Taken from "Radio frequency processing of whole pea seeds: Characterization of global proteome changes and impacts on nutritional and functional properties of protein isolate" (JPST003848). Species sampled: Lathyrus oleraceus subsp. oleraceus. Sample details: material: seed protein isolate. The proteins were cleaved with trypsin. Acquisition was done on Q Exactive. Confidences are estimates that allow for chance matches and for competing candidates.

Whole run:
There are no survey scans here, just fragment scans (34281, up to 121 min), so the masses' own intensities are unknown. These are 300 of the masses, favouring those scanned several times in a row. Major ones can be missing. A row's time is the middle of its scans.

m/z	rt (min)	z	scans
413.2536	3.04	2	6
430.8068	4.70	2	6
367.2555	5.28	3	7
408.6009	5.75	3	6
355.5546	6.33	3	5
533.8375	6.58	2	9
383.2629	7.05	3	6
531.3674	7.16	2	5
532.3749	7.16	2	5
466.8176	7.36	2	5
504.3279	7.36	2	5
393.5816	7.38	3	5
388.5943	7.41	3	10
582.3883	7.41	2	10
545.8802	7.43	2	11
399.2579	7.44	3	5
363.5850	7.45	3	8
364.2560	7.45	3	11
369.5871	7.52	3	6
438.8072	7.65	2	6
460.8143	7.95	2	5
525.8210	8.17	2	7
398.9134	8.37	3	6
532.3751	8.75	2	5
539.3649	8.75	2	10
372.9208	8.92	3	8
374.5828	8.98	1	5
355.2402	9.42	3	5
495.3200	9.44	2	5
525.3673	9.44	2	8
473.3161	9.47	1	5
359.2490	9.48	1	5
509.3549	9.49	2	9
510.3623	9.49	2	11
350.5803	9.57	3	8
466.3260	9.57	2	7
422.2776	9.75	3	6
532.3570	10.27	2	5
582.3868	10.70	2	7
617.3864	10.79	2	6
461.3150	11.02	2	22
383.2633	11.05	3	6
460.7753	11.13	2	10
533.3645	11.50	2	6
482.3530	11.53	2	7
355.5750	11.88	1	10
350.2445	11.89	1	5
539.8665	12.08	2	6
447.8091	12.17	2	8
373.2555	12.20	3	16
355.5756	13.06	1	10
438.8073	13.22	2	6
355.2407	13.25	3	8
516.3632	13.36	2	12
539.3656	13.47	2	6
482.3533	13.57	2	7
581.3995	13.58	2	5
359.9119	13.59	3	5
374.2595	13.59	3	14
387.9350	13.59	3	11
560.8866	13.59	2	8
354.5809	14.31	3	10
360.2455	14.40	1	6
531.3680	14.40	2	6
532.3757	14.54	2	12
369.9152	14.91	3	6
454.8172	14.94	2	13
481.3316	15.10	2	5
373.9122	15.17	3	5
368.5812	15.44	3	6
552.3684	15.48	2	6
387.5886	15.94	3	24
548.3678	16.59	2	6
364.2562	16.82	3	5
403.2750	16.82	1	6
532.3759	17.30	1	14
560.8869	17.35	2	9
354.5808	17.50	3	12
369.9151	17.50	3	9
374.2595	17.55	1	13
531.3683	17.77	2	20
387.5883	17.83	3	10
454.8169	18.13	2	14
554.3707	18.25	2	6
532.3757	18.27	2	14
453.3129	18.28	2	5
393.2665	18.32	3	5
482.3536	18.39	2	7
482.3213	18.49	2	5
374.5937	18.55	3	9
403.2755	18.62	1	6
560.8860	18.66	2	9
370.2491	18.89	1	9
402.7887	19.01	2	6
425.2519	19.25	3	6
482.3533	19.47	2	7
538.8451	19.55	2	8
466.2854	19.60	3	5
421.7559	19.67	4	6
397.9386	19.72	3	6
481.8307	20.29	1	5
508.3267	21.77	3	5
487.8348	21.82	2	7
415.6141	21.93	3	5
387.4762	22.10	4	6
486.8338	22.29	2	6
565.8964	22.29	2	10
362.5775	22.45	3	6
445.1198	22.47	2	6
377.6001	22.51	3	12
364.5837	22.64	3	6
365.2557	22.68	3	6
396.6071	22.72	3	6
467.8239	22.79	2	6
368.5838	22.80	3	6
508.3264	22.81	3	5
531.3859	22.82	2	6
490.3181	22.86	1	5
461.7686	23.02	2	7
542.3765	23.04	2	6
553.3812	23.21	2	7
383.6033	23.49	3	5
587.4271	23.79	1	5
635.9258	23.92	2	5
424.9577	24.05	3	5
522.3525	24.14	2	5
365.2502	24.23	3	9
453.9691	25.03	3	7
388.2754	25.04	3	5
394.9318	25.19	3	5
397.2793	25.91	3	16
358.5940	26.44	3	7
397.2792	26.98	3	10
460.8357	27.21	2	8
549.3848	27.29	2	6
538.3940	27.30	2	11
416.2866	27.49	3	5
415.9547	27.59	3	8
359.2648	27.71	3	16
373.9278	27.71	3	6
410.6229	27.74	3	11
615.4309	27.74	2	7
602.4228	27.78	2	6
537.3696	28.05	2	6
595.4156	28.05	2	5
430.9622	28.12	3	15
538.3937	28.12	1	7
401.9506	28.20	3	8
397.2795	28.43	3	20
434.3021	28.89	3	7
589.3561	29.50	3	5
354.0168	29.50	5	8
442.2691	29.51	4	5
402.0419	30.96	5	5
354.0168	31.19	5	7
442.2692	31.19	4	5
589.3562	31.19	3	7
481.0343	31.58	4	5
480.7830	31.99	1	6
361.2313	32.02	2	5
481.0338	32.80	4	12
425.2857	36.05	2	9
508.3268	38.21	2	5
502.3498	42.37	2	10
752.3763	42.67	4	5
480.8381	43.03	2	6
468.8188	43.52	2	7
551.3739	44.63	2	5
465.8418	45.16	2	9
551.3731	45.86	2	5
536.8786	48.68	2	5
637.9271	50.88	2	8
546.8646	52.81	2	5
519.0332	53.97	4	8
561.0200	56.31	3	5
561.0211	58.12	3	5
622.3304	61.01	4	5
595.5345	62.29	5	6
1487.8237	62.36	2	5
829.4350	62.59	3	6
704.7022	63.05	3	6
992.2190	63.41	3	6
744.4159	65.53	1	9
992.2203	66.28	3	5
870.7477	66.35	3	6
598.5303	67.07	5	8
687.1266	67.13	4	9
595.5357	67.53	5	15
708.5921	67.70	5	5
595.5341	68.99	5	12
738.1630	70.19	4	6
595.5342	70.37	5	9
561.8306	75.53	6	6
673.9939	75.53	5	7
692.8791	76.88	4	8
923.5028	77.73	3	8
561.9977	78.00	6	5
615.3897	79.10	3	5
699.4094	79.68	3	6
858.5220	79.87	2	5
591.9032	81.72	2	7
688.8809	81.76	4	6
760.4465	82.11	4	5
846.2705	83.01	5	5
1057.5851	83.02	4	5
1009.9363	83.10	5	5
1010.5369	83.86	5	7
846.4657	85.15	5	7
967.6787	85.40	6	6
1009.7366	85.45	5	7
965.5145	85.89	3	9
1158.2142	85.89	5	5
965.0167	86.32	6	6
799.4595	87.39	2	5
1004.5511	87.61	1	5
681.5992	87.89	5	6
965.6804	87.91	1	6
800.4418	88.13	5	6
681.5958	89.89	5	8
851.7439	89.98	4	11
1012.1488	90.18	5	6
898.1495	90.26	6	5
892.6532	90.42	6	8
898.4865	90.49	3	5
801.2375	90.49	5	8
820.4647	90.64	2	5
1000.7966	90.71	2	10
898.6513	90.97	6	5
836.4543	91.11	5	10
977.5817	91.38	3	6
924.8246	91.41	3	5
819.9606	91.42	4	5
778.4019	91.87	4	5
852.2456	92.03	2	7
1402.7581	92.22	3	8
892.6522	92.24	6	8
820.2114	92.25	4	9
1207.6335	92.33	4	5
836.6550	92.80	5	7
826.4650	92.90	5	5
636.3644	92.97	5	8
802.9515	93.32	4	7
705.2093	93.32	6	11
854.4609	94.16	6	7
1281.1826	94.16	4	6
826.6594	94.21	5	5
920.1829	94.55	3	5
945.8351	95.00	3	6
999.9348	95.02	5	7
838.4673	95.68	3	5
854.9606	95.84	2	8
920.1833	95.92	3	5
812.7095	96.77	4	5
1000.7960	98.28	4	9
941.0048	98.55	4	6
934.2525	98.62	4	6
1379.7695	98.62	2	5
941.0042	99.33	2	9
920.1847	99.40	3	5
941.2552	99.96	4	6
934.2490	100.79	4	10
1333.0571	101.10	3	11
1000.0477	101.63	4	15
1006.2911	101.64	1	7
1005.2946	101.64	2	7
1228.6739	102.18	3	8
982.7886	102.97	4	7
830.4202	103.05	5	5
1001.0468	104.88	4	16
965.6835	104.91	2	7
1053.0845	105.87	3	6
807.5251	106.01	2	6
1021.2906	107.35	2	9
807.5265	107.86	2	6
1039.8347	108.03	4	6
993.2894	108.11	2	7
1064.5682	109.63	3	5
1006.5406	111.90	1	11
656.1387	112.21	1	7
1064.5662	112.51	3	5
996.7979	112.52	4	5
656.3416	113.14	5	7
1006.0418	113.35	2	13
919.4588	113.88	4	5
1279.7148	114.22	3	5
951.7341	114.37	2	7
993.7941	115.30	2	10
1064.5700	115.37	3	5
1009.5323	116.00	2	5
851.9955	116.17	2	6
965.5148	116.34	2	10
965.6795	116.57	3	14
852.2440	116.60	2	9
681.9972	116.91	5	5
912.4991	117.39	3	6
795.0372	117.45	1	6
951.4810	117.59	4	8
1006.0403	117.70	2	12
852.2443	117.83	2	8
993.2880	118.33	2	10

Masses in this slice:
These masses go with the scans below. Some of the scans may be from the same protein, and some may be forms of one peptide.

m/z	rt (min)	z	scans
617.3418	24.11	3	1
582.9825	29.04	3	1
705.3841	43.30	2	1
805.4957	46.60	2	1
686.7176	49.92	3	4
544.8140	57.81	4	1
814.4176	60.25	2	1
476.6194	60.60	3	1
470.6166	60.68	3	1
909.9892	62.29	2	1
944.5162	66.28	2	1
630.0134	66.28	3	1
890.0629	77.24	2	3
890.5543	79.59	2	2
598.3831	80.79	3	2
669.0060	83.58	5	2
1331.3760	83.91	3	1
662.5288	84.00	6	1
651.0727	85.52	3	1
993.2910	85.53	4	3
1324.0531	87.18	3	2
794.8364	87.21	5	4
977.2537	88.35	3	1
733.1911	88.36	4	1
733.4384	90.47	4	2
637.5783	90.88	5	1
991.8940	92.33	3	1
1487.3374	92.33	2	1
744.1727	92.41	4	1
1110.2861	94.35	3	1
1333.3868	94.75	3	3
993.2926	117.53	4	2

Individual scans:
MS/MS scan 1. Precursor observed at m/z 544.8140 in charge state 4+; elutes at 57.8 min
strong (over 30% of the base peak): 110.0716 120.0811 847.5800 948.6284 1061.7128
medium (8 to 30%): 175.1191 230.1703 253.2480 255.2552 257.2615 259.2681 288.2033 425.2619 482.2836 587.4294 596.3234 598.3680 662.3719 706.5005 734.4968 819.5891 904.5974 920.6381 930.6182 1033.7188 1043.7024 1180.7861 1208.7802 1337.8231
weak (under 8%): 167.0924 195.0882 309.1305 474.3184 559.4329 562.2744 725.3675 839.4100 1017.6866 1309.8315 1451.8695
Peaks accounted for: y1 +R at 175.1191 | y2 +I at 288.2033 | y3 +H at 425.2619 | y4 +G at 482.2836 | y5 +N at 596.3234 | y6 +E at 725.3675 | y7 +N at 839.4100 | b1 +[+229.1629]-K[+229.1629] at 587.4294 | b2 +F at 734.4968 | b3 +L at 847.5800 | b4 +T at 948.6284 | b5 +L at 1061.7128 | b6 +F at 1208.7802 | b7 +E at 1337.8231 | b8 +N at 1451.8695 | b4-H2O at 930.6182 | b5-H2O at 1043.7024 | a1 at 559.4329 | a2 at 706.5005 | a3 at 819.5891 | a4 at 920.6381 | a5 at 1033.7188 | a6 at 1180.7861 | a7 at 1309.8315 | internal-GH-CO at 167.0924 | internal-GH at 195.0882 | internal-NGH at 309.1305 | imm(H) at 110.0716 | imm(F) at 120.0811 | whole tag at 230.1703
Candidates, best first:
#1 [+229.1629]-K[+229.1629]FLTLFENENGHIR, 99%
Source protein: Convicilin (cvc, Q9M3X6) (or a close relative)

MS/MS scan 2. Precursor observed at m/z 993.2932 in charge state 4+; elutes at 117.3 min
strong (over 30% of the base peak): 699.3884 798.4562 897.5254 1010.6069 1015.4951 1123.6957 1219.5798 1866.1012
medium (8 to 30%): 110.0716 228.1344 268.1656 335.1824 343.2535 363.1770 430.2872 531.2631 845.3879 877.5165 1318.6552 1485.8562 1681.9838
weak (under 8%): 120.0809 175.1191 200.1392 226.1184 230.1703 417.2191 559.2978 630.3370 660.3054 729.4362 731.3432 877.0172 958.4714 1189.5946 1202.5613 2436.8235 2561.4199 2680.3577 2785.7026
Peaks accounted for: y1 +R at 175.1191 | y3 +NQ at 417.2191 | y4 +N at 531.2631 | y5 +E at 660.3054 | y6 +A at 731.3432 | y7 +N at 845.3879 | y8 +I at 958.4714 | y9 +G at 1015.4951 | y11 +GF at 1219.5798 | y12 +V at 1318.6552 | b1 +[+229.1629]-L at 343.2535 | b2 +S at 430.2872 | b5 +PGD at 699.3884 | b6 +V at 798.4562 | b7 +V at 897.5254 | b8 +I at 1010.6069 | b9 +I at 1123.6957 | b13 at 1485.8562 | b15 +PV at 1681.9838 | b16^2+ +A at 877.0172 | b17 +I at 1866.1012 | y11-NH3 at 1202.5613 | internal-NL-CO at 200.1392 | internal-PAG at 226.1184 | internal-NL at 228.1344 | internal-PVA at 268.1656 | internal-PAGH at 363.1770 | internal-PAGHPV at 559.2978 | imm(H) at 110.0716 | imm(F) at 120.0809 | whole tag at 230.1703
Candidates, best first:
#1 [+229.1629]-LSPGDVVIIPAGHPVAISASSNLNLVGFGINAENNQR, 99%
Source protein: a variant or close relative of Convicilin (cvc, Q9M3X6)

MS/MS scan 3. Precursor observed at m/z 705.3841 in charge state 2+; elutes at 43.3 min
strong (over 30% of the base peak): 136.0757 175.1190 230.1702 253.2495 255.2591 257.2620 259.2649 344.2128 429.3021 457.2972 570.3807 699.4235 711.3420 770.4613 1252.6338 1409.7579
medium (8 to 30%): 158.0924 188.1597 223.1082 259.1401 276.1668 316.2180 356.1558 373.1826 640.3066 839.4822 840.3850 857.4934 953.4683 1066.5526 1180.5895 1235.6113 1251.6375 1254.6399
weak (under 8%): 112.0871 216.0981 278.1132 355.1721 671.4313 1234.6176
Peaks accounted for: y1 +R at 175.1190 | y2 +T at 276.1668 | y5 +SYN at 640.3066 | y6 +A at 711.3420 | y7 +E at 840.3850 | y8 +L at 953.4683 | y9 +I at 1066.5526 | b1 +[+229.1629]-N at 344.2128 | b2 +I at 457.2972 | b3 +L at 570.3807 | b4 +E at 699.4235 | b5 +A at 770.4613 | b6 +S at 857.4934 | y1-NH3 at 158.0924 | y2-NH3 at 259.1401 | y3-NH3 at 373.1826 | b6-H2O at 839.4822 | a1 at 316.2180 | a2 at 429.3021 | a4 at 671.4313 | prec at 1409.7579 | internal-NT at 216.0981 | internal-YN at 278.1132 | imm(R-NH3) at 112.0871 | imm(Y) at 136.0757 | whole tag at 230.1702
Candidates, best first:
#1 [+229.1629]-NILEASYNTR, 99%
Source protein: Convicilin (cvc, Q9M3X6)

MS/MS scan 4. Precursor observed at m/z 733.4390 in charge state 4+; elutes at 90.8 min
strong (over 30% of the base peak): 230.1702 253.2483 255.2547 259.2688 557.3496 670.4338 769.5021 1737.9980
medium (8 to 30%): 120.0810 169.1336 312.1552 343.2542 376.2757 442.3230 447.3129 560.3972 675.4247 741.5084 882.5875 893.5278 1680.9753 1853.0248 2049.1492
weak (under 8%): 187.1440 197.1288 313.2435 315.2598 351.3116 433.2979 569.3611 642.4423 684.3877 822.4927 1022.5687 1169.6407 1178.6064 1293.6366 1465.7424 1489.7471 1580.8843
Peaks accounted for: y1 +K[+229.1629] at 376.2757 | y2 +A at 447.3129 | y3 +L at 560.3972 | y4 +D at 675.4247 | y5 +F at 822.4927 | y6 +A at 893.5278 | y7 +E at 1022.5687 | y8 +F at 1169.6407 | y11 +PGK[+229.1629] at 1680.9753 | y12 +G at 1737.9980 | y13 +N[+0.9840] at 1853.0248 | y15 +PV at 2049.1492 | b1 +[+229.1629]-L at 343.2542 | b2 +V at 442.3230 | b3 +D at 557.3496 | b4 +L at 670.4338 | b5 +V at 769.5021 | b6 +I at 882.5875 | a1 at 315.2598 | a4 at 642.4423 | a5 at 741.5084 | internal-PV-CO at 169.1336 | internal-PV at 197.1288 | internal-PVN[+0.9840] at 312.1552 | internal-GPGK[+229.1629] at 569.3611 | imm(F) at 120.0810 | whole tag at 230.1702
Candidates, best first:
#1 [+229.1629]-LVDLVIPVN[+0.9840]GPGK[+229.1629]FEAFDLAK[+229.1629], 90%
#2 [+229.1629]-LVDLVIPVNGPGK[+229.1629]FEAFDLAK[+229.1629] with an M+1 precursor, 5%
The 1 Da shift has two readings: isotope or deamidation.
Source protein: Convicilin (cvc, Q9M3X6)

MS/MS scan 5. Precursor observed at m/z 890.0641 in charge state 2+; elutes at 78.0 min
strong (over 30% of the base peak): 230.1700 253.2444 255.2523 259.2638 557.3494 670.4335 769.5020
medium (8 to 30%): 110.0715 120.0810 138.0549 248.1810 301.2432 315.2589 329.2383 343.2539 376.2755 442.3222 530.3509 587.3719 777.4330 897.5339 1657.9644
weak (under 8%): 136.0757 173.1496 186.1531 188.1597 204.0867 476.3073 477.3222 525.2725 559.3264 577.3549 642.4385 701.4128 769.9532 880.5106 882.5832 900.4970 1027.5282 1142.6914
Relative to scan 4, this peptide measures about 1151.61 Da lighter. Shared peaks include scan 4's b1, b2, b3, b4, b5, b6 and y1. Shifted by that mass: that scan's y13 to 701.4128 (y5 here), y15 to 897.5339 (y7 here).
Peaks accounted for: y1 +K[+229.1629] at 376.2755 | y3 +PG at 530.3509 | y4 +G at 587.3719 | y5 +N at 701.4128 | y7 +PV at 897.5339 | b1 +[+229.1629]-L at 343.2539 | b2 +V at 442.3222 | b3 +D at 557.3494 | b4 +L at 670.4335 | b5 +V at 769.5020 | b6 +I at 882.5832 | y7-NH3 at 880.5106 | a1 at 315.2589 | a4 at 642.4385 | whole tag at 230.1700
Candidates, best first:
#1 [+229.1629]-LVDLVIPVNGPGK[+229.1629], 99%
Source protein: Convicilin (cvc, Q9M3X6)

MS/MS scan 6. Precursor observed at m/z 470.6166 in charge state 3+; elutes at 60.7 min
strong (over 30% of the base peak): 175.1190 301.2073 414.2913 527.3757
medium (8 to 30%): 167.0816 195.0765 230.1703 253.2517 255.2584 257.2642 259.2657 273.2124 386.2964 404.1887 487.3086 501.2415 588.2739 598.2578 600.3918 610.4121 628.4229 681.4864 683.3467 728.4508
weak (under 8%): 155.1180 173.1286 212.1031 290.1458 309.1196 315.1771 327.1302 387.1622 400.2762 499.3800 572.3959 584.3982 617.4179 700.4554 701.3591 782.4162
Peaks accounted for: no assignments
Candidates, best first: no reliable match

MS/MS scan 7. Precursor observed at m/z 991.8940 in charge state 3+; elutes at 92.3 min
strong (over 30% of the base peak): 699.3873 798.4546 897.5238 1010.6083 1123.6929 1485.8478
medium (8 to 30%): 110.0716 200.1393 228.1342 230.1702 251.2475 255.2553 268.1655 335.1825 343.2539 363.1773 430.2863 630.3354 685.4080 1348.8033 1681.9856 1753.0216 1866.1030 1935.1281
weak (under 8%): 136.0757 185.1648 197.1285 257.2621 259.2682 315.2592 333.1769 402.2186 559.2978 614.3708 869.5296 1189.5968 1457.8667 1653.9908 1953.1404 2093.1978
Against scan 2, the neutral mass is about 996.48 Da lighter. Shared peaks include that scan's b2, b5, b6, b7, b8, b9, b15 and b17.
Peaks accounted for: b1 +[+229.1629]-L at 343.2539 | b2 +S at 430.2863 | b5 +PGD at 699.3873 | b6 +V at 798.4546 | b7 +V at 897.5238 | b8 +I at 1010.6083 | b9 +I at 1123.6929 | b12 +PAG at 1348.8033 | b15 +HPV at 1681.9856 | b16 +A at 1753.0216 | b17 +I at 1866.1030 | b18 +S at 1953.1404 | b18-H2O at 1935.1281 | b20-H2O at 2093.1978 | a1 at 315.2592 | a7 at 869.5296 | a15 at 1653.9908 | internal-PV at 197.1285 | internal-NL-CO at 200.1393 | internal-NL at 228.1342 | internal-PVA at 268.1655 | internal-PAGH at 363.1773 | internal-PAGHPV at 559.2978 | imm(H) at 110.0716 | whole tag at 230.1702
Candidates, best first:
#1 [+229.1629]-LSPGDVVIIPAGHPVAISASSNLNLVGF, 90%
Source protein: a variant or close relative of Convicilin (cvc, Q9M3X6)

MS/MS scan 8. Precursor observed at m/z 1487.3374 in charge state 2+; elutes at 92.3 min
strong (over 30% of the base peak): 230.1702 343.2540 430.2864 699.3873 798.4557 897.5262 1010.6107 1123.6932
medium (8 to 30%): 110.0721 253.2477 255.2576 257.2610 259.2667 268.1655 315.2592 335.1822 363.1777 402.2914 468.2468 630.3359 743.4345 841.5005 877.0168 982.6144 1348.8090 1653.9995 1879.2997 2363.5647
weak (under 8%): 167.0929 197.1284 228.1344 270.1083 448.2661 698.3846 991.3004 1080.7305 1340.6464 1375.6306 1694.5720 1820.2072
The same neutral mass as scan 7, in a different charge state and at about the same time. Recurring here: that scan's b1, b2, b5, b6, b7, b8, b9 and b12.
Peaks accounted for: b1 +[+229.1629]-L at 343.2540 | b2 +S at 430.2864 | b5 +PGD at 699.3873 | b6 +V at 798.4557 | b7 +V at 897.5262 | b8 +I at 1010.6107 | b9 +I at 1123.6932 | b12 +PAG at 1348.8090 | b15^2+ +HPV at 841.5005 | b16^2+ +A at 877.0168 | a1 at 315.2592 | a2 at 402.2914 | a8 at 982.6144 | internal-PV at 197.1284 | internal-NL at 228.1344 | internal-PVA at 268.1655 | internal-PGD at 270.1083 | internal-PAGH at 363.1777 | internal-PGDVV at 468.2468 | imm(H) at 110.0721 | whole tag at 230.1702
Candidates, best first:
#1 [+229.1629]-LSPGDVVIIPAGHPVAISASSNLNLVGF, 90%
Source protein: a variant or close relative of Convicilin (cvc, Q9M3X6)

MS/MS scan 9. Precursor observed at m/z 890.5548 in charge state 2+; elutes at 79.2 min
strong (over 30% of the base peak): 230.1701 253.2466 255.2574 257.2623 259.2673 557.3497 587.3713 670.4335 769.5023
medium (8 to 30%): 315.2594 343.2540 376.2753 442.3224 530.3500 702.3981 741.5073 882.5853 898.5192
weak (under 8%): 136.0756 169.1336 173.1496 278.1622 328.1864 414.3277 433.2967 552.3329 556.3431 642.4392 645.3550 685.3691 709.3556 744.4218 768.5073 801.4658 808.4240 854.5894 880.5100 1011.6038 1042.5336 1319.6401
Against scan 5, the neutral mass is about 0.98 Da heavier. Shared peaks include scan 5's b2, b3, b4, b5, b6, y1, y3 and y4. Shifted by that mass: scan 5's y5 to 702.3981, y7 to 898.5192.
Peaks accounted for: y1 +K[+229.1629] at 376.2753 | y2 +G at 433.2967 | y3 +P at 530.3500 | y4 +G at 587.3713 | y5 +N[+0.9840] at 702.3981 | y6 +V at 801.4658 | y7 +P at 898.5192 | y8 +I at 1011.6038 | b1 +[+229.1629]-L at 343.2540 | b2 +V at 442.3224 | b3 +D at 557.3497 | b4 +L at 670.4335 | b5 +V at 769.5023 | b6 +I at 882.5853 | y5-NH3 at 685.3691 | a1 at 315.2594 | a2 at 414.3277 | a4 at 642.4392 | a5 at 741.5073 | a6 at 854.5894 | internal-VDL at 328.1864 | whole tag at 230.1701
Candidates, best first:
#1 [+229.1629]-LVDLVIPVN[+0.9840]GPGK[+229.1629], 99%
Source protein: Convicilin (cvc, Q9M3X6)

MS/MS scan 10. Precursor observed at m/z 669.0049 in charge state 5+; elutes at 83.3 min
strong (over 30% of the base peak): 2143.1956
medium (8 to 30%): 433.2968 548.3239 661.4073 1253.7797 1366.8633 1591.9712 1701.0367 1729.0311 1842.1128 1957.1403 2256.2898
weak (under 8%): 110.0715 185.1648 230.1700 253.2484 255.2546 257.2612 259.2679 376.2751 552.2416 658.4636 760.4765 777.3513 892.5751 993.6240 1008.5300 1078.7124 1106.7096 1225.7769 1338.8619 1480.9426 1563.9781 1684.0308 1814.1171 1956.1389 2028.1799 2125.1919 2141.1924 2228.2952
Peaks accounted for: y1 +K[+229.1629] at 376.2751 | y2 +G at 433.2968 | y3 +S[+27.9949] at 548.3239 | y4 +L at 661.4073 | y5 +V at 760.4765 | b2 +[+229.1629]-AK[+229.1629] at 658.4636 | b4 +PH at 892.5751 | b5 +T at 993.6240 | b6 +I at 1106.7096 | b7 +F at 1253.7797 | b8 +L at 1366.8633 | b10 +PQ at 1591.9712 | b11 +H at 1729.0311 | b12 +I at 1842.1128 | b13 +D at 1957.1403 | b14 +A at 2028.1799 | b15 +D at 2143.1956 | b16 +L at 2256.2898 | b15-H2O at 2125.1919 | a6 at 1078.7124 | a7 at 1225.7769 | a8 at 1338.8619 | a10 at 1563.9781 | a11 at 1701.0367 | a12 at 1814.1171 | a16 at 2228.2952 | imm(H) at 110.0715 | whole tag at 230.1700
Candidates, best first:
#1 [+229.1629]-AK[+229.1629]PHTIFLPQHIDADLILVVLS[+27.9949]GK[+229.1629], 90%
Source protein: Convicilin (cvc, Q9M3X6)

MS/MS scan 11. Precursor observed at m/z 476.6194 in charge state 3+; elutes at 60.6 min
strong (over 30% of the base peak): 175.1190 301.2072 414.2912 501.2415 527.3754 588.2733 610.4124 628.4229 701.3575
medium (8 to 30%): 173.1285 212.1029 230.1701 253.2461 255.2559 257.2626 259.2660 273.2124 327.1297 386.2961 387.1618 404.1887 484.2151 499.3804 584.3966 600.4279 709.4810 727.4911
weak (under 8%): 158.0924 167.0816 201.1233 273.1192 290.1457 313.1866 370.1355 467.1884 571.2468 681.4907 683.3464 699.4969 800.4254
Peaks accounted for: y1 +R at 175.1190 | y2 +D at 290.1457 | y3 +N at 404.1887 | y4 +P at 501.2415 | y5 +S at 588.2733 | y6 +L at 701.3575 | y7 +V at 800.4254 | b1 +[+229.1629]-A at 301.2072 | b2 +I at 414.2912 | b3 +L at 527.3754 | b4 +T at 628.4229 | b5 +V at 727.4911 | y1-NH3 at 158.0924 | y2-NH3 at 273.1192 | y3-NH3 at 387.1618 | y4-NH3 at 484.2151 | y5-NH3 at 571.2468 | y6-H2O at 683.3464 | b4-H2O at 610.4124 | b5-H2O at 709.4810 | a1 at 273.2124 | a2 at 386.2961 | a3 at 499.3804 | a4 at 600.4279 | a5 at 699.4969 | internal-TV-CO at 173.1285 | internal-TV at 201.1233 | internal-PN at 212.1029 | internal-PND at 327.1297 | whole tag at 230.1701
Candidates, best first:
#1 [+229.1629]-AILTVLSPNDR, 99%
Source protein: Convicilin (cvc, Q9M3X6) (or a close relative)

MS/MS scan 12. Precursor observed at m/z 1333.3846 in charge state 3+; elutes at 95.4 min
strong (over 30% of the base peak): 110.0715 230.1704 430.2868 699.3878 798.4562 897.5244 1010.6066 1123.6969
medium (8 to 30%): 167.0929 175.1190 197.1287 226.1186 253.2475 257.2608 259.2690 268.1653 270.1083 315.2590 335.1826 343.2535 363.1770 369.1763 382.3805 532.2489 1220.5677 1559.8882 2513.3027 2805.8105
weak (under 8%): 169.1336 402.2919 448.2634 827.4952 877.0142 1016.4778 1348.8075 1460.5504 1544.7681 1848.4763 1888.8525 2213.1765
Peaks accounted for: y1 +R at 175.1190 | b1 +[+229.1629]-L at 343.2535 | b2 +S at 430.2868 | b5 +PGD at 699.3878 | b6 +V at 798.4562 | b7 +V at 897.5244 | b8 +I at 1010.6066 | b9 +I at 1123.6969 | b12 +PAG at 1348.8075 | b16^2+ at 877.0142 | b35^2+ at 1848.4763 | a1 at 315.2590 | a2 at 402.2919 | internal-PV-CO at 169.1336 | internal-PV at 197.1287 | internal-PAG at 226.1186 | internal-PVA at 268.1653 | internal-PGD at 270.1083 | internal-PAGH at 363.1770 | internal-PGDV at 369.1763 | imm(H) at 110.0715 | whole tag at 230.1704
Candidates, best first:
#1 [+229.1629]-LSPGDVVIIPAGHPVAISAS[+27.9949]SNLNLVGFGINAENNQR, 10%
#2 [+229.1629]-LSPGDVVIIPAGHPVAISASS[+27.9949]NLNLVGFGINAENNQR, 10%
#3 [+229.1629]-LSPGDVVIIPAGHPVAIS[+27.9949]ASSNLNLVGFGINAENNQR, 10%
The fragments leave the site open.
Source protein: a variant or close relative of Convicilin (cvc, Q9M3X6), if the peptide is right

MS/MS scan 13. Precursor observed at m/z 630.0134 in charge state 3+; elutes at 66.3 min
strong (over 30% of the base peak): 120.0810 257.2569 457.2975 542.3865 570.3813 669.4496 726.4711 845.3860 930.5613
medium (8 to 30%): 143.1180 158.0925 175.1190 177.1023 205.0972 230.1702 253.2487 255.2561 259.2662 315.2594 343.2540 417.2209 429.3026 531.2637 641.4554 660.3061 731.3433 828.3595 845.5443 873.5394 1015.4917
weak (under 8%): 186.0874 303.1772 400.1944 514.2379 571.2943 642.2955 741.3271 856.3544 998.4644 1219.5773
Against scan 2, the neutral mass is about 2082.13 Da lighter. Shared peaks include scan 2's y1, y3, y4, y5, y6, y7, y9 and y11.
Peaks accounted for: y1 +R at 175.1190 | y2 +Q at 303.1772 | y3 +N at 417.2209 | y4 +N at 531.2637 | y5 +E at 660.3061 | y6 +A at 731.3433 | y7 +N at 845.3860 | y9 +GI at 1015.4917 | y11 +GF at 1219.5773 | b1 +[+229.1629]-L at 343.2540 | b2 +N at 457.2975 | b3 +L at 570.3813 | b4 +V at 669.4496 | b5 +G at 726.4711 | b6 +F at 873.5394 | b7 +G at 930.5613 | y1-NH3 at 158.0925 | y3-NH3 at 400.1944 | y4-NH3 at 514.2379 | y5-H2O at 642.2955 | y7-NH3 at 828.3595 | y9-NH3 at 998.4644 | a1 at 315.2594 | a2 at 429.3026 | a3 at 542.3865 | a4 at 641.4554 | a6 at 845.5443 | internal-GF-CO at 177.1023 | internal-NA at 186.0874 | internal-GF at 205.0972 | imm(F) at 120.0810 | whole tag at 230.1702
Candidates, best first:
#1 [+229.1629]-LNLVGFGINAENNQR, 99%
Source protein: a variant or close relative of Convicilin (cvc, Q9M3X6)

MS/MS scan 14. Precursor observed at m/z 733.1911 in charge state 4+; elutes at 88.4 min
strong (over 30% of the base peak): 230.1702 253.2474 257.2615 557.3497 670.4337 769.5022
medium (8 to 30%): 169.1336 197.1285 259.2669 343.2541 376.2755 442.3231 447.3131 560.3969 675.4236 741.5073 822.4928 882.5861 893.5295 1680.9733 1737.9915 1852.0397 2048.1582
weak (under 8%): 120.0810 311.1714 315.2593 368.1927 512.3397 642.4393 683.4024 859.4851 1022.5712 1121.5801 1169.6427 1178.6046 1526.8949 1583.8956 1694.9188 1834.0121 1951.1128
Relative to scan 4, this peptide measures about 0.99 Da lighter. Recurring here: that scan's y3, y4, y5, y6, y7, y8, y11 and y12. Shifted by that mass: that scan's y13 to 1852.0397, y15 to 2048.1582.
Peaks accounted for: y1 +K[+229.1629] at 376.2755 | y2 +A at 447.3131 | y3 +L at 560.3969 | y4 +D at 675.4236 | y5 +F at 822.4928 | y6 +A at 893.5295 | y7 +E at 1022.5712 | y8 +F at 1169.6427 | y9 +K[+229.1629] at 1526.8949 | y11 +PG at 1680.9733 | y12 +G at 1737.9915 | y13 +N at 1852.0397 | y14 +V at 1951.1128 | y15 +P at 2048.1582 | b1 +[+229.1629]-L at 343.2541 | b2 +V at 442.3231 | b3 +D at 557.3497 | b4 +L at 670.4337 | b5 +V at 769.5022 | b6 +I at 882.5861 | y13-H2O at 1834.0121 | a1 at 315.2593 | a4 at 642.4393 | a5 at 741.5073 | internal-PV-CO at 169.1336 | internal-PV at 197.1285 | internal-PVN at 311.1714 | internal-PVNG at 368.1927 | internal-PGK[+229.1629] at 512.3397 | internal-PGK[+229.1629]FEA at 859.4851 | imm(F) at 120.0810 | whole tag at 230.1702
Candidates, best first:
#1 [+229.1629]-LVDLVIPVNGPGK[+229.1629]FEAFDLAK[+229.1629], 99%
Source protein: Convicilin (cvc, Q9M3X6)

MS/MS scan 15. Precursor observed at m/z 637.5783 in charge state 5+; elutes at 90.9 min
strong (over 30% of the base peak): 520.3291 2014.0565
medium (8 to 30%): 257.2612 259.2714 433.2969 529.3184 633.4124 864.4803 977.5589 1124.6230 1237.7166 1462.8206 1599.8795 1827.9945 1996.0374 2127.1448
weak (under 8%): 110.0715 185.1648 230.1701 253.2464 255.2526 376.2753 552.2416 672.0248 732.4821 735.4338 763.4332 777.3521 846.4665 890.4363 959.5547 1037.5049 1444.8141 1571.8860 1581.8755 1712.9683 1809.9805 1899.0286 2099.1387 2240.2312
Peaks accounted for: y1 +K[+229.1629] at 376.2753 | y2 +G at 433.2969 | y3 +S at 520.3291 | y4 +L at 633.4124 | y5 +V at 732.4821 | b2 +[+229.1629]-AK[+100.0160] at 529.3184 | b4 +PH at 763.4332 | b5 +T at 864.4803 | b6 +I at 977.5589 | b7 +F at 1124.6230 | b8 +L at 1237.7166 | b10 +PQ at 1462.8206 | b11 +H at 1599.8795 | b12 +I at 1712.9683 | b13 +D at 1827.9945 | b14 +A at 1899.0286 | b15 +D at 2014.0565 | b15^3+ at 672.0248 | b16 +L at 2127.1448 | b17 +I at 2240.2312 | b5-H2O at 846.4665 | b6-H2O at 959.5547 | b10-H2O at 1444.8141 | b11-H2O at 1581.8755 | b13-H2O at 1809.9805 | b15-H2O at 1996.0374 | a4 at 735.4338 | a11 at 1571.8860 | a16 at 2099.1387 | imm(H) at 110.0715 | whole tag at 230.1701
Candidates, best first:
#1 [+229.1629]-AK[+100.0160]PHTIFLPQHIDADLILVVLSGK[+229.1629], 90%
Source protein: Convicilin (cvc, Q9M3X6)

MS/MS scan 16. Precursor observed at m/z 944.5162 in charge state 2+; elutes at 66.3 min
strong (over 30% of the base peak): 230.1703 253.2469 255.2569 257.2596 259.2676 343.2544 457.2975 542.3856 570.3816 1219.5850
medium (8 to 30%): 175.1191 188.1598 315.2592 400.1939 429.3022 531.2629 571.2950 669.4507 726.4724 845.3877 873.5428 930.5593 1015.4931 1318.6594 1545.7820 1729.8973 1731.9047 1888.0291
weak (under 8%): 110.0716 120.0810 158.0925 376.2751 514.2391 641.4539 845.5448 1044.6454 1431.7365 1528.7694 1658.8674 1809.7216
Same neutral mass as scan 13, in a different charge state and at about the same time. Recurring here: that scan's b5, b6, b7, y1, y4, y7, y9 and y11.
Peaks accounted for: y1 +R at 175.1191 | y4 +NNQ at 531.2629 | y7 +NAE at 845.3877 | y9 +GI at 1015.4931 | y11 +GF at 1219.5850 | y12 +V at 1318.6594 | y13 +L at 1431.7365 | y14 +N at 1545.7820 | b1 +[+229.1629]-L at 343.2544 | b2 +N at 457.2975 | b3 +L at 570.3816 | b4 +V at 669.4507 | b5 +G at 726.4724 | b6 +F at 873.5428 | b7 +G at 930.5593 | y1-NH3 at 158.0925 | y3-NH3 at 400.1939 | y4-NH3 at 514.2391 | a1 at 315.2592 | a2 at 429.3022 | a3 at 542.3856 | a4 at 641.4539 | a6 at 845.5448 | prec at 1888.0291 | imm(F) at 120.0810 | whole tag at 230.1703
Candidates, best first:
#1 [+229.1629]-LNLVGFGINAENNQR, 99%
Source protein: a variant or close relative of Convicilin (cvc, Q9M3X6)

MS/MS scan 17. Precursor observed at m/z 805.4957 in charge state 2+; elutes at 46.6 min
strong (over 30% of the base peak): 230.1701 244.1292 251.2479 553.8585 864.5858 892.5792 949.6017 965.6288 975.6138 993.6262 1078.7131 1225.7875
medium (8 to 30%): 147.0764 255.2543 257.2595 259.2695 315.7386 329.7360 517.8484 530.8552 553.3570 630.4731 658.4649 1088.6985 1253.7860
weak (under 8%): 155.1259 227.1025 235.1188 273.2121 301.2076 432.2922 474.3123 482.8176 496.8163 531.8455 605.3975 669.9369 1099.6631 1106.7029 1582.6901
Compared with scan 10, this peptide measures about 1731.01 Da lighter. Shared peaks include scan 10's b2, b4, b5, b6 and b7.
Peaks accounted for: y1 +Q at 147.0764 | y2 +P at 244.1292 | b1 +[+229.1629]-A at 301.2076 | b2 +K[+229.1629] at 658.4649 | b4 +PH at 892.5792 | b5 +T at 993.6262 | b6 +I at 1106.7029 | b6^2+ at 553.8585 | b7 +F at 1253.7860 | y2-NH3 at 227.1025 | b5-H2O at 975.6138 | b6-H2O at 1088.6985 | a1 at 273.2121 | a2 at 630.4731 | a4 at 864.5858 | a5 at 965.6288 | a6 at 1078.7131 | a7 at 1225.7875 | internal-PH at 235.1188 | whole tag at 230.1701
Candidates, best first:
#1 [+229.1629]-AK[+229.1629]PHTIFLPQ, 99%
Source protein: Convicilin (cvc, Q9M3X6) (or a close relative)

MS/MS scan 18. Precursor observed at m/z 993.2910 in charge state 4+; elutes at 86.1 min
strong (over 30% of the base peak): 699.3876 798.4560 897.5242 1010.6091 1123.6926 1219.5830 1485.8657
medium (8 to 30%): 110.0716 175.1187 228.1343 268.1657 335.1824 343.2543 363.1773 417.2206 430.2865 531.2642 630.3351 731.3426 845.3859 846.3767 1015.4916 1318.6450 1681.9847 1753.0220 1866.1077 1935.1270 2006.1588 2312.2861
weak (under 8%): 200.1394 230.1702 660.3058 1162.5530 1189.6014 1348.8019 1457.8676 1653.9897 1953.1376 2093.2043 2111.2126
The same precursor as scan 2, but 31 min earlier. Recurring here: scan 2's y3, y4, y5, y6, y7, y9, y11 and y12.
Peaks accounted for: y1 +R at 175.1187 | y3 +NQ at 417.2206 | y4 +N at 531.2642 | y5 +E at 660.3058 | y6 +A at 731.3426 | y7 +N at 845.3859 | y9 +GI at 1015.4916 | y10 +F at 1162.5530 | y11 +G at 1219.5830 | y12 +V at 1318.6450 | b1 +[+229.1629]-L at 343.2543 | b2 +S at 430.2865 | b5 +PGD at 699.3876 | b6 +V at 798.4560 | b7 +V at 897.5242 | b8 +I at 1010.6091 | b9 +I at 1123.6926 | b12 +PAG at 1348.8019 | b13 +H at 1485.8657 | b15 +PV at 1681.9847 | b16 +A at 1753.0220 | b17 +I at 1866.1077 | b18 +S at 1953.1376 | b20 +AS at 2111.2126 | b22 +SN at 2312.2861 | b18-H2O at 1935.1270 | b19-H2O at 2006.1588 | b20-H2O at 2093.2043 | a13 at 1457.8676 | a15 at 1653.9897 | internal-NL-CO at 200.1394 | internal-NL at 228.1343 | internal-PVA at 268.1657 | internal-PAGH at 363.1773 | imm(H) at 110.0716 | whole tag at 230.1702
Candidates, best first:
#1 [+229.1629]-LSPGDVVIIPAGHPVAISASSNLNLVGFGINAENNQR, 99%
Source protein: a variant or close relative of Convicilin (cvc, Q9M3X6)

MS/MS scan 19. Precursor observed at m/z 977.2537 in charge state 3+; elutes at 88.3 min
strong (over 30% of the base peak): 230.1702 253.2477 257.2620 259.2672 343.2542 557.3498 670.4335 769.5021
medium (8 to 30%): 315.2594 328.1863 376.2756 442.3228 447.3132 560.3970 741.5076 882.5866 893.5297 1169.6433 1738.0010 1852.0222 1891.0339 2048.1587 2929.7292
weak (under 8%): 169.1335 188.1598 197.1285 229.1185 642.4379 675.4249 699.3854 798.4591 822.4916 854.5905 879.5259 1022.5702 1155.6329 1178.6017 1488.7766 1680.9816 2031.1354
Same neutral mass as scan 14, in a different charge state and at about the same time. Shared peaks include scan 14's y5, y6, y7, y8, y11, y12, y13 and y15.
Peaks accounted for: y1 +K[+229.1629] at 376.2756 | y2 +A at 447.3132 | y3 +L at 560.3970 | y4 +D at 675.4249 | y5 +F at 822.4916 | y6 +A at 893.5297 | y7 +E at 1022.5702 | y8 +F at 1169.6433 | y11 +PGK[+229.1629] at 1680.9816 | y12 +G at 1738.0010 | y13 +N at 1852.0222 | y15 +PV at 2048.1587 | b1 +[+229.1629]-L at 343.2542 | b2 +V at 442.3228 | b3 +D at 557.3498 | b4 +L at 670.4335 | b5 +V at 769.5021 | b6 +I at 882.5866 | y15-NH3 at 2031.1354 | a1 at 315.2594 | a4 at 642.4379 | a5 at 741.5076 | a6 at 854.5905 | prec at 2929.7292 | internal-PV-CO at 169.1335 | internal-PV at 197.1285 | internal-DL at 229.1185 | internal-VDL at 328.1863 | whole tag at 230.1702
Candidates, best first:
#1 [+229.1629]-LVDLVIPVNGPGK[+229.1629]FEAFDLAK[+229.1629], 99%
Source protein: Convicilin (cvc, Q9M3X6)

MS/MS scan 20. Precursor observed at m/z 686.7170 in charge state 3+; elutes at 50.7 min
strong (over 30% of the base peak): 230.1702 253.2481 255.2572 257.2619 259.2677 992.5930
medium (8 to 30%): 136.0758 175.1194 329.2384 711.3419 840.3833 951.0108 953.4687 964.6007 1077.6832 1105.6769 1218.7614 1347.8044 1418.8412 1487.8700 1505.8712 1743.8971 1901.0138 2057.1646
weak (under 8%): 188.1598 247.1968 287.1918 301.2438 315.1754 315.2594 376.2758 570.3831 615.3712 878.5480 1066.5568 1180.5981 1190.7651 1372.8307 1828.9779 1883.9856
Relative to scan 3, this peptide measures about 648.38 Da heavier. Shared peaks include that scan's y1, y6, y7, y8 and y9. Moved by the same mass: that scan's b1 to 992.5930 (b5 here), b2 to 1105.6769 (b6 here), b3 to 1218.7614 (b7 here), b4 to 1347.8044 (b8 here), b5 to 1418.8412 (b9 here).
Peaks accounted for: y1 +R at 175.1194 | y6 at 711.3419 | y7 +E at 840.3833 | y8 +L at 953.4687 | y9 +I at 1066.5568 | y10 +N at 1180.5981 | b1 +[+229.1629]-G at 287.1918 | b4 +FSK[+229.1629] at 878.5480 | b5 +N at 992.5930 | b6 +I at 1105.6769 | b7 +L at 1218.7614 | b8 +E at 1347.8044 | b9 +A at 1418.8412 | b10 +S at 1505.8712 | b10-H2O at 1487.8700 | a5 at 964.6007 | a6 at 1077.6832 | a7 at 1190.7651 | imm(Y) at 136.0758 | whole tag at 230.1702
Candidates, best first:
#1 [+229.1629]-GFSK[+229.1629]NILEASYNTR, 99%
Source protein: Convicilin (cvc, Q9M3X6)

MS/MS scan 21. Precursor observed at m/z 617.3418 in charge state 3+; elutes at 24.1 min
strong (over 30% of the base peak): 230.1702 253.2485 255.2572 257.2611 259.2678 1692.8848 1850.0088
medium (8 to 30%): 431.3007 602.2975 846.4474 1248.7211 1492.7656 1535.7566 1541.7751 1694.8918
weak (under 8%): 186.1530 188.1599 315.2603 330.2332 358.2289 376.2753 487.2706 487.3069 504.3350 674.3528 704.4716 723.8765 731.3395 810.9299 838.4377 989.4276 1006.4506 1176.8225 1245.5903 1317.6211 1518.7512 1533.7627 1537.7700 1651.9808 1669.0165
Peaks accounted for: y1 +K[+229.1629] at 376.2753 | y2 +Q at 504.3350 | y3^2+ +K[+229.1629] at 431.3007 | y6 +EEE at 1248.7211 | b1 +[+229.1629]-Q at 358.2289 | b2 +E at 487.2706 | b3 +D at 602.2975 | b4 +E at 731.3395 | b6 +EE at 989.4276 | y2-NH3 at 487.3069 | a1 at 330.2332 | prec at 1850.0088 | whole tag at 230.1702
Candidates, best first:
#1 [+229.1629]-QEDEEEK[+229.1629]QK[+229.1629], 90%
Source protein: Convicilin (cvc, Q9M3X6)

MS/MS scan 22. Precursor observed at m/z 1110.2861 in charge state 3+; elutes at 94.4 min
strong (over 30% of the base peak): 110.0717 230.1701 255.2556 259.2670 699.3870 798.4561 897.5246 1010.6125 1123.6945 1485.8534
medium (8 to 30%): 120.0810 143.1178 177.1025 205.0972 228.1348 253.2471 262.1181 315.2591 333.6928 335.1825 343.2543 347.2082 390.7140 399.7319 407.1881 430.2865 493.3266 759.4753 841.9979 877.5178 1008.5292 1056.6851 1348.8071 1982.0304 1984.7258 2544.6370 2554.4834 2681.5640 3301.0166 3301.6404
Against scan 8, this peptide measures about 355.18 Da heavier. The peaks in common include scan 8's b1, b2, b5, b6, b7, b8, b9 and b12.
Peaks accounted for: b1 +[+229.1629]-L at 343.2543 | b2 +S at 430.2865 | b5 +PGD at 699.3870 | b6 +V at 798.4561 | b7 +V at 897.5246 | b8 +I at 1010.6125 | b9 +I at 1123.6945 | b12 +PAG at 1348.8071 | b13 +H at 1485.8534 | a1 at 315.2591 | internal-GF-CO at 177.1025 | internal-GF at 205.0972 | internal-NL at 228.1348 | internal-GFG at 262.1181 | imm(H) at 110.0717 | imm(F) at 120.0810 | whole tag at 230.1701
Candidates, best first:
#1 [+229.1629]-LSPGDVVIIPAGHPVAISASSNLNLVGFGINA, 90%
Source protein: a variant or close relative of Convicilin (cvc, Q9M3X6)

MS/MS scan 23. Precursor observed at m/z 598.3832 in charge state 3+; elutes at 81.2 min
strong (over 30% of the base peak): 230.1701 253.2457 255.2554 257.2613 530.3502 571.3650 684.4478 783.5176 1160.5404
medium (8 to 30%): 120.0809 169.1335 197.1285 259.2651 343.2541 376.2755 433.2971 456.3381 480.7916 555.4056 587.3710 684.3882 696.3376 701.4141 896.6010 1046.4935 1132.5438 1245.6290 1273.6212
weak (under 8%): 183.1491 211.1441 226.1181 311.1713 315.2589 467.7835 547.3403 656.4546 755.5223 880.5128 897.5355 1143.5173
Peaks accounted for: no assignments
Candidates, best first: no peptide assigned

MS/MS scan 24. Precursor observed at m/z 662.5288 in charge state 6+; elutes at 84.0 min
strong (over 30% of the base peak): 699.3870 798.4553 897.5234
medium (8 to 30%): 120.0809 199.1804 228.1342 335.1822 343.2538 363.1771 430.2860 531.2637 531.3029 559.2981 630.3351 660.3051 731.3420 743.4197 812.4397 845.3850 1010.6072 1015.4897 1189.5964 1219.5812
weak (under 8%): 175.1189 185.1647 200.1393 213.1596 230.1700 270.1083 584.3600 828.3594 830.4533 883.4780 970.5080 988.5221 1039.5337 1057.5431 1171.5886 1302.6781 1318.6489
The same neutral mass as scan 18, in a different charge state, but 2 min earlier. Shared peaks include scan 18's y1, y4, y5, y6, y7, y9, y11 and y12.
Peaks accounted for: y1 +R at 175.1189 | y4 +NNQ at 531.2637 | y5 +E at 660.3051 | y6 +A at 731.3420 | y7 +N at 845.3850 | y9 +GI at 1015.4897 | y11 +GF at 1219.5812 | y12 +V at 1318.6489 | b1 +[+229.1629]-L at 343.2538 | b2 +S at 430.2860 | b4 +PG at 584.3600 | b5 +D at 699.3870 | b6 +V at 798.4553 | b7 +V at 897.5234 | b8 +I at 1010.6072 | y7-NH3 at 828.3594 | y25-H2O^2+ at 1302.6781 | internal-VI-CO at 185.1647 | internal-NL-CO at 200.1393 | internal-VI at 213.1596 | internal-NL at 228.1342 | internal-PGD at 270.1083 | internal-PAGH at 363.1771 | internal-PAGHPV at 559.2981 | imm(F) at 120.0809 | whole tag at 230.1700
Candidates, best first:
#1 [+229.1629]-LSPGDVVIIPAGHPVAISASSNLNLVGFGINAENNQR, 90%
Source protein: a variant or close relative of Convicilin (cvc, Q9M3X6)

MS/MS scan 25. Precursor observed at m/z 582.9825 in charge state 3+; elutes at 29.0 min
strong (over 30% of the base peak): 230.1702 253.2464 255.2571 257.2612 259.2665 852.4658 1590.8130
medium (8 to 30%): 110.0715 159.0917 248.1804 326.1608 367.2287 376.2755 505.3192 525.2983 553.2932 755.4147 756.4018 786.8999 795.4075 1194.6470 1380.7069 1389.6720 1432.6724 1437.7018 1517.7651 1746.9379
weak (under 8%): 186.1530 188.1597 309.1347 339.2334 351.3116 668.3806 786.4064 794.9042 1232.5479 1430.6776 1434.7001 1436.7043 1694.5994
Peaks accounted for: y1 +K[+229.1629] at 376.2755 | y2 +E at 505.3192 | y3 +Y at 668.3806 | y4 +S at 755.4147 | y5 +P at 852.4658 | y7 +WR at 1194.6470 | y9 +GE at 1380.7069 | b1 +[+229.1629]-H at 367.2287 | b3 +GE at 553.2932 | a1 at 339.2334 | a3 at 525.2983 | prec at 1746.9379 | imm(H) at 110.0715 | imm(W) at 159.0917 | whole tag at 230.1702
Candidates, best first:
#1 [+229.1629]-HGEWRPSYEK[+229.1629], 99%
Source protein: Convicilin (cvc, Q9M3X6) (or a close relative)

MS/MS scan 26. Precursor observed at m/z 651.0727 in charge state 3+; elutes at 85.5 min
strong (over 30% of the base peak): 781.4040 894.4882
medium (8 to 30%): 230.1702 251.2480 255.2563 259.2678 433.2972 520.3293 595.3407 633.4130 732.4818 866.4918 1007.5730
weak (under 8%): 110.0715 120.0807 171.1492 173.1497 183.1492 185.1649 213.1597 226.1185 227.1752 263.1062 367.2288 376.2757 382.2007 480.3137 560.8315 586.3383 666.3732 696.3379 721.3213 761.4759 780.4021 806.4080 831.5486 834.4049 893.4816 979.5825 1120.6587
Relative to scan 15, this peptide measures about 1232.66 Da lighter. The peaks in common include that scan's y1, y2, y3, y4 and y5. Shifted by that mass: scan 15's b11 to 367.2288 (b1 here), b12 to 480.3137 (b2 here), b13 to 595.3407 (b3 here), b14 to 666.3732 (b4 here), b15 to 781.4040 (b5 here).
Peaks accounted for: y1 +K[+229.1629] at 376.2757 | y2 +G at 433.2972 | y3 +S at 520.3293 | y4 +L at 633.4130 | y5 +V at 732.4818 | y6 +V at 831.5486 | b1 +[+229.1629]-H at 367.2288 | b2 +I at 480.3137 | b3 +D at 595.3407 | b4 +A at 666.3732 | b5 +D at 781.4040 | b6 +L at 894.4882 | b7 +I at 1007.5730 | b8 +L at 1120.6587 | b8^2+ at 560.8315 | b5-H2O^2+ at 382.2007 | a6 at 866.4918 | a7 at 979.5825 | internal-LV-CO at 185.1649 | internal-LV at 213.1597 | internal-LI at 227.1752 | imm(H) at 110.0715 | whole tag at 230.1702
Candidates, best first:
#1 [+229.1629]-HIDADLILVVLSGK[+229.1629], 99%
Source protein: Convicilin (cvc, Q9M3X6)

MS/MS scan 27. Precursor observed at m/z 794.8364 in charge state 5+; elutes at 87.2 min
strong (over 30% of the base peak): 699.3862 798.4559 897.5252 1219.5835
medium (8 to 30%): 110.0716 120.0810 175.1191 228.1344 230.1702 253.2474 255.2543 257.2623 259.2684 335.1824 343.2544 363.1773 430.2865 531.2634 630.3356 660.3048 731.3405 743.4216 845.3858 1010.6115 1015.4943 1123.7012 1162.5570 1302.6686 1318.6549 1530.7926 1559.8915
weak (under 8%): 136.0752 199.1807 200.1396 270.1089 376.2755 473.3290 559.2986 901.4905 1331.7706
Same neutral mass as scan 2, in a different charge state, but 30 min earlier. The peaks in common include that scan's y1, y4, y5, y6, y7, y9, y11 and y12.
Peaks accounted for: y1 +R at 175.1191 | y4 +NNQ at 531.2634 | y5 +E at 660.3048 | y6 +A at 731.3405 | y7 +N at 845.3858 | y9 +GI at 1015.4943 | y10 +F at 1162.5570 | y11 +G at 1219.5835 | y12 +V at 1318.6549 | b1 +[+229.1629]-L at 343.2544 | b2 +S at 430.2865 | b5 +PGD at 699.3862 | b6 +V at 798.4559 | b7 +V at 897.5252 | b8 +I at 1010.6115 | b9 +I at 1123.7012 | y25-H2O^2+ at 1302.6686 | internal-NL-CO at 200.1396 | internal-NL at 228.1344 | internal-PGD at 270.1089 | internal-PAGH at 363.1773 | internal-PAGHPV at 559.2986 | imm(H) at 110.0716 | imm(F) at 120.0810 | whole tag at 230.1702
Candidates, best first:
#1 [+229.1629]-LSPGDVVIIPAGHPVAISASSNLNLVGFGINAENNQR, 90%
Source protein: a variant or close relative of Convicilin (cvc, Q9M3X6)

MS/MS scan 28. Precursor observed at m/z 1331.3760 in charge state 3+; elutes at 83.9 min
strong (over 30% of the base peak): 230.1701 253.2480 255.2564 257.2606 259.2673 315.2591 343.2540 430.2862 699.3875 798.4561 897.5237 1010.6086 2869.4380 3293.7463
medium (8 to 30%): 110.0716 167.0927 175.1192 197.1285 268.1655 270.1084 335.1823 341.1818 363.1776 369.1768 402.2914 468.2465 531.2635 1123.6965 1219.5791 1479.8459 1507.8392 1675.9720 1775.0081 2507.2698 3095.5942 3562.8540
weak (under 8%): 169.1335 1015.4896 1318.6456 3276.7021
Peaks accounted for: no assignments
Candidates, best first: unassigned

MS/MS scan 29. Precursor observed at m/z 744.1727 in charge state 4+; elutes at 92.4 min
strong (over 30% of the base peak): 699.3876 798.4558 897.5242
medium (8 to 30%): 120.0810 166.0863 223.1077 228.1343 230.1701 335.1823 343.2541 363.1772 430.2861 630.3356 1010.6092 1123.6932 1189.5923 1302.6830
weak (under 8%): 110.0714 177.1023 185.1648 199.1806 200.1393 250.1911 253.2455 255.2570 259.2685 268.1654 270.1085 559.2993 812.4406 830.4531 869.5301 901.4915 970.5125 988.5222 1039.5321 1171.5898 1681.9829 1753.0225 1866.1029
Same neutral mass as scan 8, in a different charge state and at about the same time. The peaks in common include that scan's b1, b2, b5, b6, b7, b8 and b9.
Peaks accounted for: y1 +F at 166.0863 | y2 +G at 223.1077 | b1 +[+229.1629]-L at 343.2541 | b2 +S at 430.2861 | b5 +PGD at 699.3876 | b6 +V at 798.4558 | b7 +V at 897.5242 | b8 +I at 1010.6092 | b9 +I at 1123.6932 | b15 at 1681.9829 | b16 +A at 1753.0225 | b17 +I at 1866.1029 | a7 at 869.5301 | internal-NL-CO at 200.1393 | internal-NL at 228.1343 | internal-PVA at 268.1654 | internal-PGD at 270.1085 | internal-PAGH at 363.1772 | internal-PAGHPV at 559.2993 | imm(H) at 110.0714 | imm(F) at 120.0810 | whole tag at 230.1701
Candidates, best first:
#1 [+229.1629]-LSPGDVVIIPAGHPVAISASSNLNLVGF, 90%
Source protein: a variant or close relative of Convicilin (cvc, Q9M3X6)

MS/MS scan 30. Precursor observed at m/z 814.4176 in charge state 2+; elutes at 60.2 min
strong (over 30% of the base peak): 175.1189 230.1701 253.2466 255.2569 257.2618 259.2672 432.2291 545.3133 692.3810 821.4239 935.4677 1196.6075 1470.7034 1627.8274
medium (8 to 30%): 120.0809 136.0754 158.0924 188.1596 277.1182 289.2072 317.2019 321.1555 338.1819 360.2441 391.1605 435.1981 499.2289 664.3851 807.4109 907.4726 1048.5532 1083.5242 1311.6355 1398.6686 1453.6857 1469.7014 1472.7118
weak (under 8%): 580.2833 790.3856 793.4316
Peaks accounted for: y1 +R at 175.1189 | y2 +Y at 338.1819 | y4 +QN at 580.2833 | y6 +NL at 807.4109 | y8 +FE at 1083.5242 | y9 +L at 1196.6075 | y10 +D at 1311.6355 | b1 +[+229.1629]-S at 317.2019 | b2 +D at 432.2291 | b3 +L at 545.3133 | b4 +F at 692.3810 | b5 +E at 821.4239 | b6 +N at 935.4677 | b7 +L at 1048.5532 | y1-NH3 at 158.0924 | y2-NH3 at 321.1555 | y3-NH3 at 435.1981 | y6-NH3 at 790.3856 | a1 at 289.2072 | a4 at 664.3851 | a5 at 793.4316 | a6 at 907.4726 | prec at 1627.8274 | internal-FE at 277.1182 | internal-FEN at 391.1605 | imm(F) at 120.0809 | imm(Y) at 136.0754 | whole tag at 230.1701
Candidates, best first:
#1 [+229.1629]-SDLFENLQNYR, 99%
Source protein: Convicilin (cvc, Q9M3X6) (or a close relative)

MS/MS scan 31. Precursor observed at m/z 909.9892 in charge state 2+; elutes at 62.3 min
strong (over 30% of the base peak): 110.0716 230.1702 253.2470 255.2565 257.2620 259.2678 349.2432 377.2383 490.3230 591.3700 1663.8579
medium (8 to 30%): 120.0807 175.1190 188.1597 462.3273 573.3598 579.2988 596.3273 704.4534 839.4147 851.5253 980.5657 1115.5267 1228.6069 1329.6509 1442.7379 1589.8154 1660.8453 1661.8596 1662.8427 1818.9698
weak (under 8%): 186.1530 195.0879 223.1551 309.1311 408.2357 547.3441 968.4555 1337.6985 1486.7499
Compared with scan 1, the neutral mass is about 357.26 Da lighter. Shared peaks include scan 1's y1, y5 and y7. Shifted by that mass: that scan's b2 to 377.2383 (b1 here), b3 to 490.3230 (b2 here), b4 to 591.3700 (b3 here), b5 to 704.4534 (b4 here), b6 to 851.5253 (b5 here).
Peaks accounted for: y1 +R at 175.1190 | y5 at 596.3273 | y7 +NE at 839.4147 | y8 +E at 968.4555 | y9 +F at 1115.5267 | y10 +L at 1228.6069 | y11 +T at 1329.6509 | y12 +L at 1442.7379 | b1 +[+229.1629]-F at 377.2383 | b2 +L at 490.3230 | b3 +T at 591.3700 | b4 +L at 704.4534 | b5 +F at 851.5253 | b6 +E at 980.5657 | b9 +NEN at 1337.6985 | y3-NH3 at 408.2357 | y5-NH3 at 579.2988 | b3-H2O at 573.3598 | a1 at 349.2432 | a2 at 462.3273 | prec at 1818.9698 | internal-GH at 195.0879 | internal-NGH at 309.1311 | imm(H) at 110.0716 | imm(F) at 120.0807 | whole tag at 230.1702
Candidates, best first:
#1 [+229.1629]-FLTLFENENGHIR, 99%
Source protein: Convicilin (cvc, Q9M3X6) (or a close relative)

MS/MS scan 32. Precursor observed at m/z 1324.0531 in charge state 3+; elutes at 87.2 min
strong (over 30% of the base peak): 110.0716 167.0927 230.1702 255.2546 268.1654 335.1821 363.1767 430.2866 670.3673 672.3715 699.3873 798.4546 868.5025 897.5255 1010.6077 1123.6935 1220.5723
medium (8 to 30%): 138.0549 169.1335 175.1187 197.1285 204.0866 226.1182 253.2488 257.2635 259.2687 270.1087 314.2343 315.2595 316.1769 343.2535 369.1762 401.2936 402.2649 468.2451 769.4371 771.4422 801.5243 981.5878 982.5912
Same neutral mass as scan 18, in a different charge state. Recurring here: that scan's b1, b2, b5, b6, b7, b8, b9 and y1.
Peaks accounted for: y1 +R at 175.1187 | b1 +[+229.1629]-L at 343.2535 | b2 +S at 430.2866 | b5 +PGD at 699.3873 | b6 +V at 798.4546 | b7 +V at 897.5255 | b8 +I at 1010.6077 | b9 +I at 1123.6935 | a1 at 315.2595 | internal-PV-CO at 169.1335 | internal-PV at 197.1285 | internal-PAG at 226.1182 | internal-PVA at 268.1654 | internal-PGD at 270.1087 | internal-PAGH at 363.1767 | internal-PGDV at 369.1762 | internal-PGDVV at 468.2451 | imm(H) at 110.0716 | whole tag at 230.1702
Candidates, best first:
#1 [+229.1629]-LSPGDVVIIPAGHPVAISASSNLNLVGFGINAENNQR, 60%
Source protein: a variant or close relative of Convicilin (cvc, Q9M3X6), if the peptide is right

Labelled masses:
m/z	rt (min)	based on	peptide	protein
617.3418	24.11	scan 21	[+229.1629]-QEDEEEK[+229.1629]QK[+229.1629]	cvc
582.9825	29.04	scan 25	[+229.1629]-HGEWRPSYEK[+229.1629]	cvc (or a close relative)
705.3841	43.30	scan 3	[+229.1629]-NILEASYNTR	cvc
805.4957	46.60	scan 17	[+229.1629]-AK[+229.1629]PHTIFLPQ	cvc (or a close relative)
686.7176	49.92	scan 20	[+229.1629]-GFSK[+229.1629]NILEASYNTR	cvc
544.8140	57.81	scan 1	[+229.1629]-K[+229.1629]FLTLFENENGHIR	cvc (or a close relative)
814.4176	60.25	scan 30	[+229.1629]-SDLFENLQNYR	cvc (or a close relative)
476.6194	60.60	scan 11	[+229.1629]-AILTVLSPNDR	cvc (or a close relative)
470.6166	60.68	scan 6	not assigned	-
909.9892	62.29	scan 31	[+229.1629]-FLTLFENENGHIR	cvc (or a close relative)
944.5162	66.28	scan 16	[+229.1629]-LNLVGFGINAENNQR	a variant or close relative of cvc
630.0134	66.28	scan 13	[+229.1629]-LNLVGFGINAENNQR	a variant or close relative of cvc
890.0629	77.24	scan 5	[+229.1629]-LVDLVIPVNGPGK[+229.1629]	cvc
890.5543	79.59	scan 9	[+229.1629]-LVDLVIPVN[+0.9840]GPGK[+229.1629]	cvc
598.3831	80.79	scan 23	not assigned	-
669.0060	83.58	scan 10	[+229.1629]-AK[+229.1629]PHTIFLPQHIDADLILVVLS[+27.9949]GK[+229.1629]	cvc
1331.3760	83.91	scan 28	not assigned	-
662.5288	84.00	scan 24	[+229.1629]-LSPGDVVIIPAGHPVAISASSNLNLVGFGINAENNQR	a variant or close relative of cvc
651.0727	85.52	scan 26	[+229.1629]-HIDADLILVVLSGK[+229.1629]	cvc
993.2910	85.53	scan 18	[+229.1629]-LSPGDVVIIPAGHPVAISASSNLNLVGFGINAENNQR	a variant or close relative of cvc
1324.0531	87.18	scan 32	[+229.1629]-LSPGDVVIIPAGHPVAISASSNLNLVGFGINAENNQR (uncertain)	a variant or close relative of cvc, if the peptide is right
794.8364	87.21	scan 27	[+229.1629]-LSPGDVVIIPAGHPVAISASSNLNLVGFGINAENNQR	a variant or close relative of cvc
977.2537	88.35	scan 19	[+229.1629]-LVDLVIPVNGPGK[+229.1629]FEAFDLAK[+229.1629]	cvc
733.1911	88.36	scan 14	[+229.1629]-LVDLVIPVNGPGK[+229.1629]FEAFDLAK[+229.1629]	cvc
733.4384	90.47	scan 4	[+229.1629]-LVDLVIPVN[+0.9840]GPGK[+229.1629]FEAFDLAK[+229.1629]	cvc
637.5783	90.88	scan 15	[+229.1629]-AK[+100.0160]PHTIFLPQHIDADLILVVLSGK[+229.1629]	cvc
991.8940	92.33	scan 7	[+229.1629]-LSPGDVVIIPAGHPVAISASSNLNLVGF	a variant or close relative of cvc
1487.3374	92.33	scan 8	[+229.1629]-LSPGDVVIIPAGHPVAISASSNLNLVGF	a variant or close relative of cvc
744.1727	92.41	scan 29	[+229.1629]-LSPGDVVIIPAGHPVAISASSNLNLVGF	a variant or close relative of cvc
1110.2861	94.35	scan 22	[+229.1629]-LSPGDVVIIPAGHPVAISASSNLNLVGFGINA	a variant or close relative of cvc
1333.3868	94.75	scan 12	[+229.1629]-LSPGDVVIIPAGHPVAISAS[+27.9949]SNLNLVGFGINAENNQR (only a guess)	a variant or close relative of cvc, if the peptide is right
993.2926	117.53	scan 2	[+229.1629]-LSPGDVVIIPAGHPVAISASSNLNLVGFGINAENNQR	a variant or close relative of cvc

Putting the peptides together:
- Scans 1, 2, 3, 4, 5, 7, 8, 9, 10, 11, 13, 14, 15, 16, 17, 18, 19, 20, 21, 22, 24, 25, 26, 27, 29, 30 and 31: 17 peptides of Convicilin (cvc, Q9M3X6) or of its close relatives. Scans 12 and 32 may belong here too.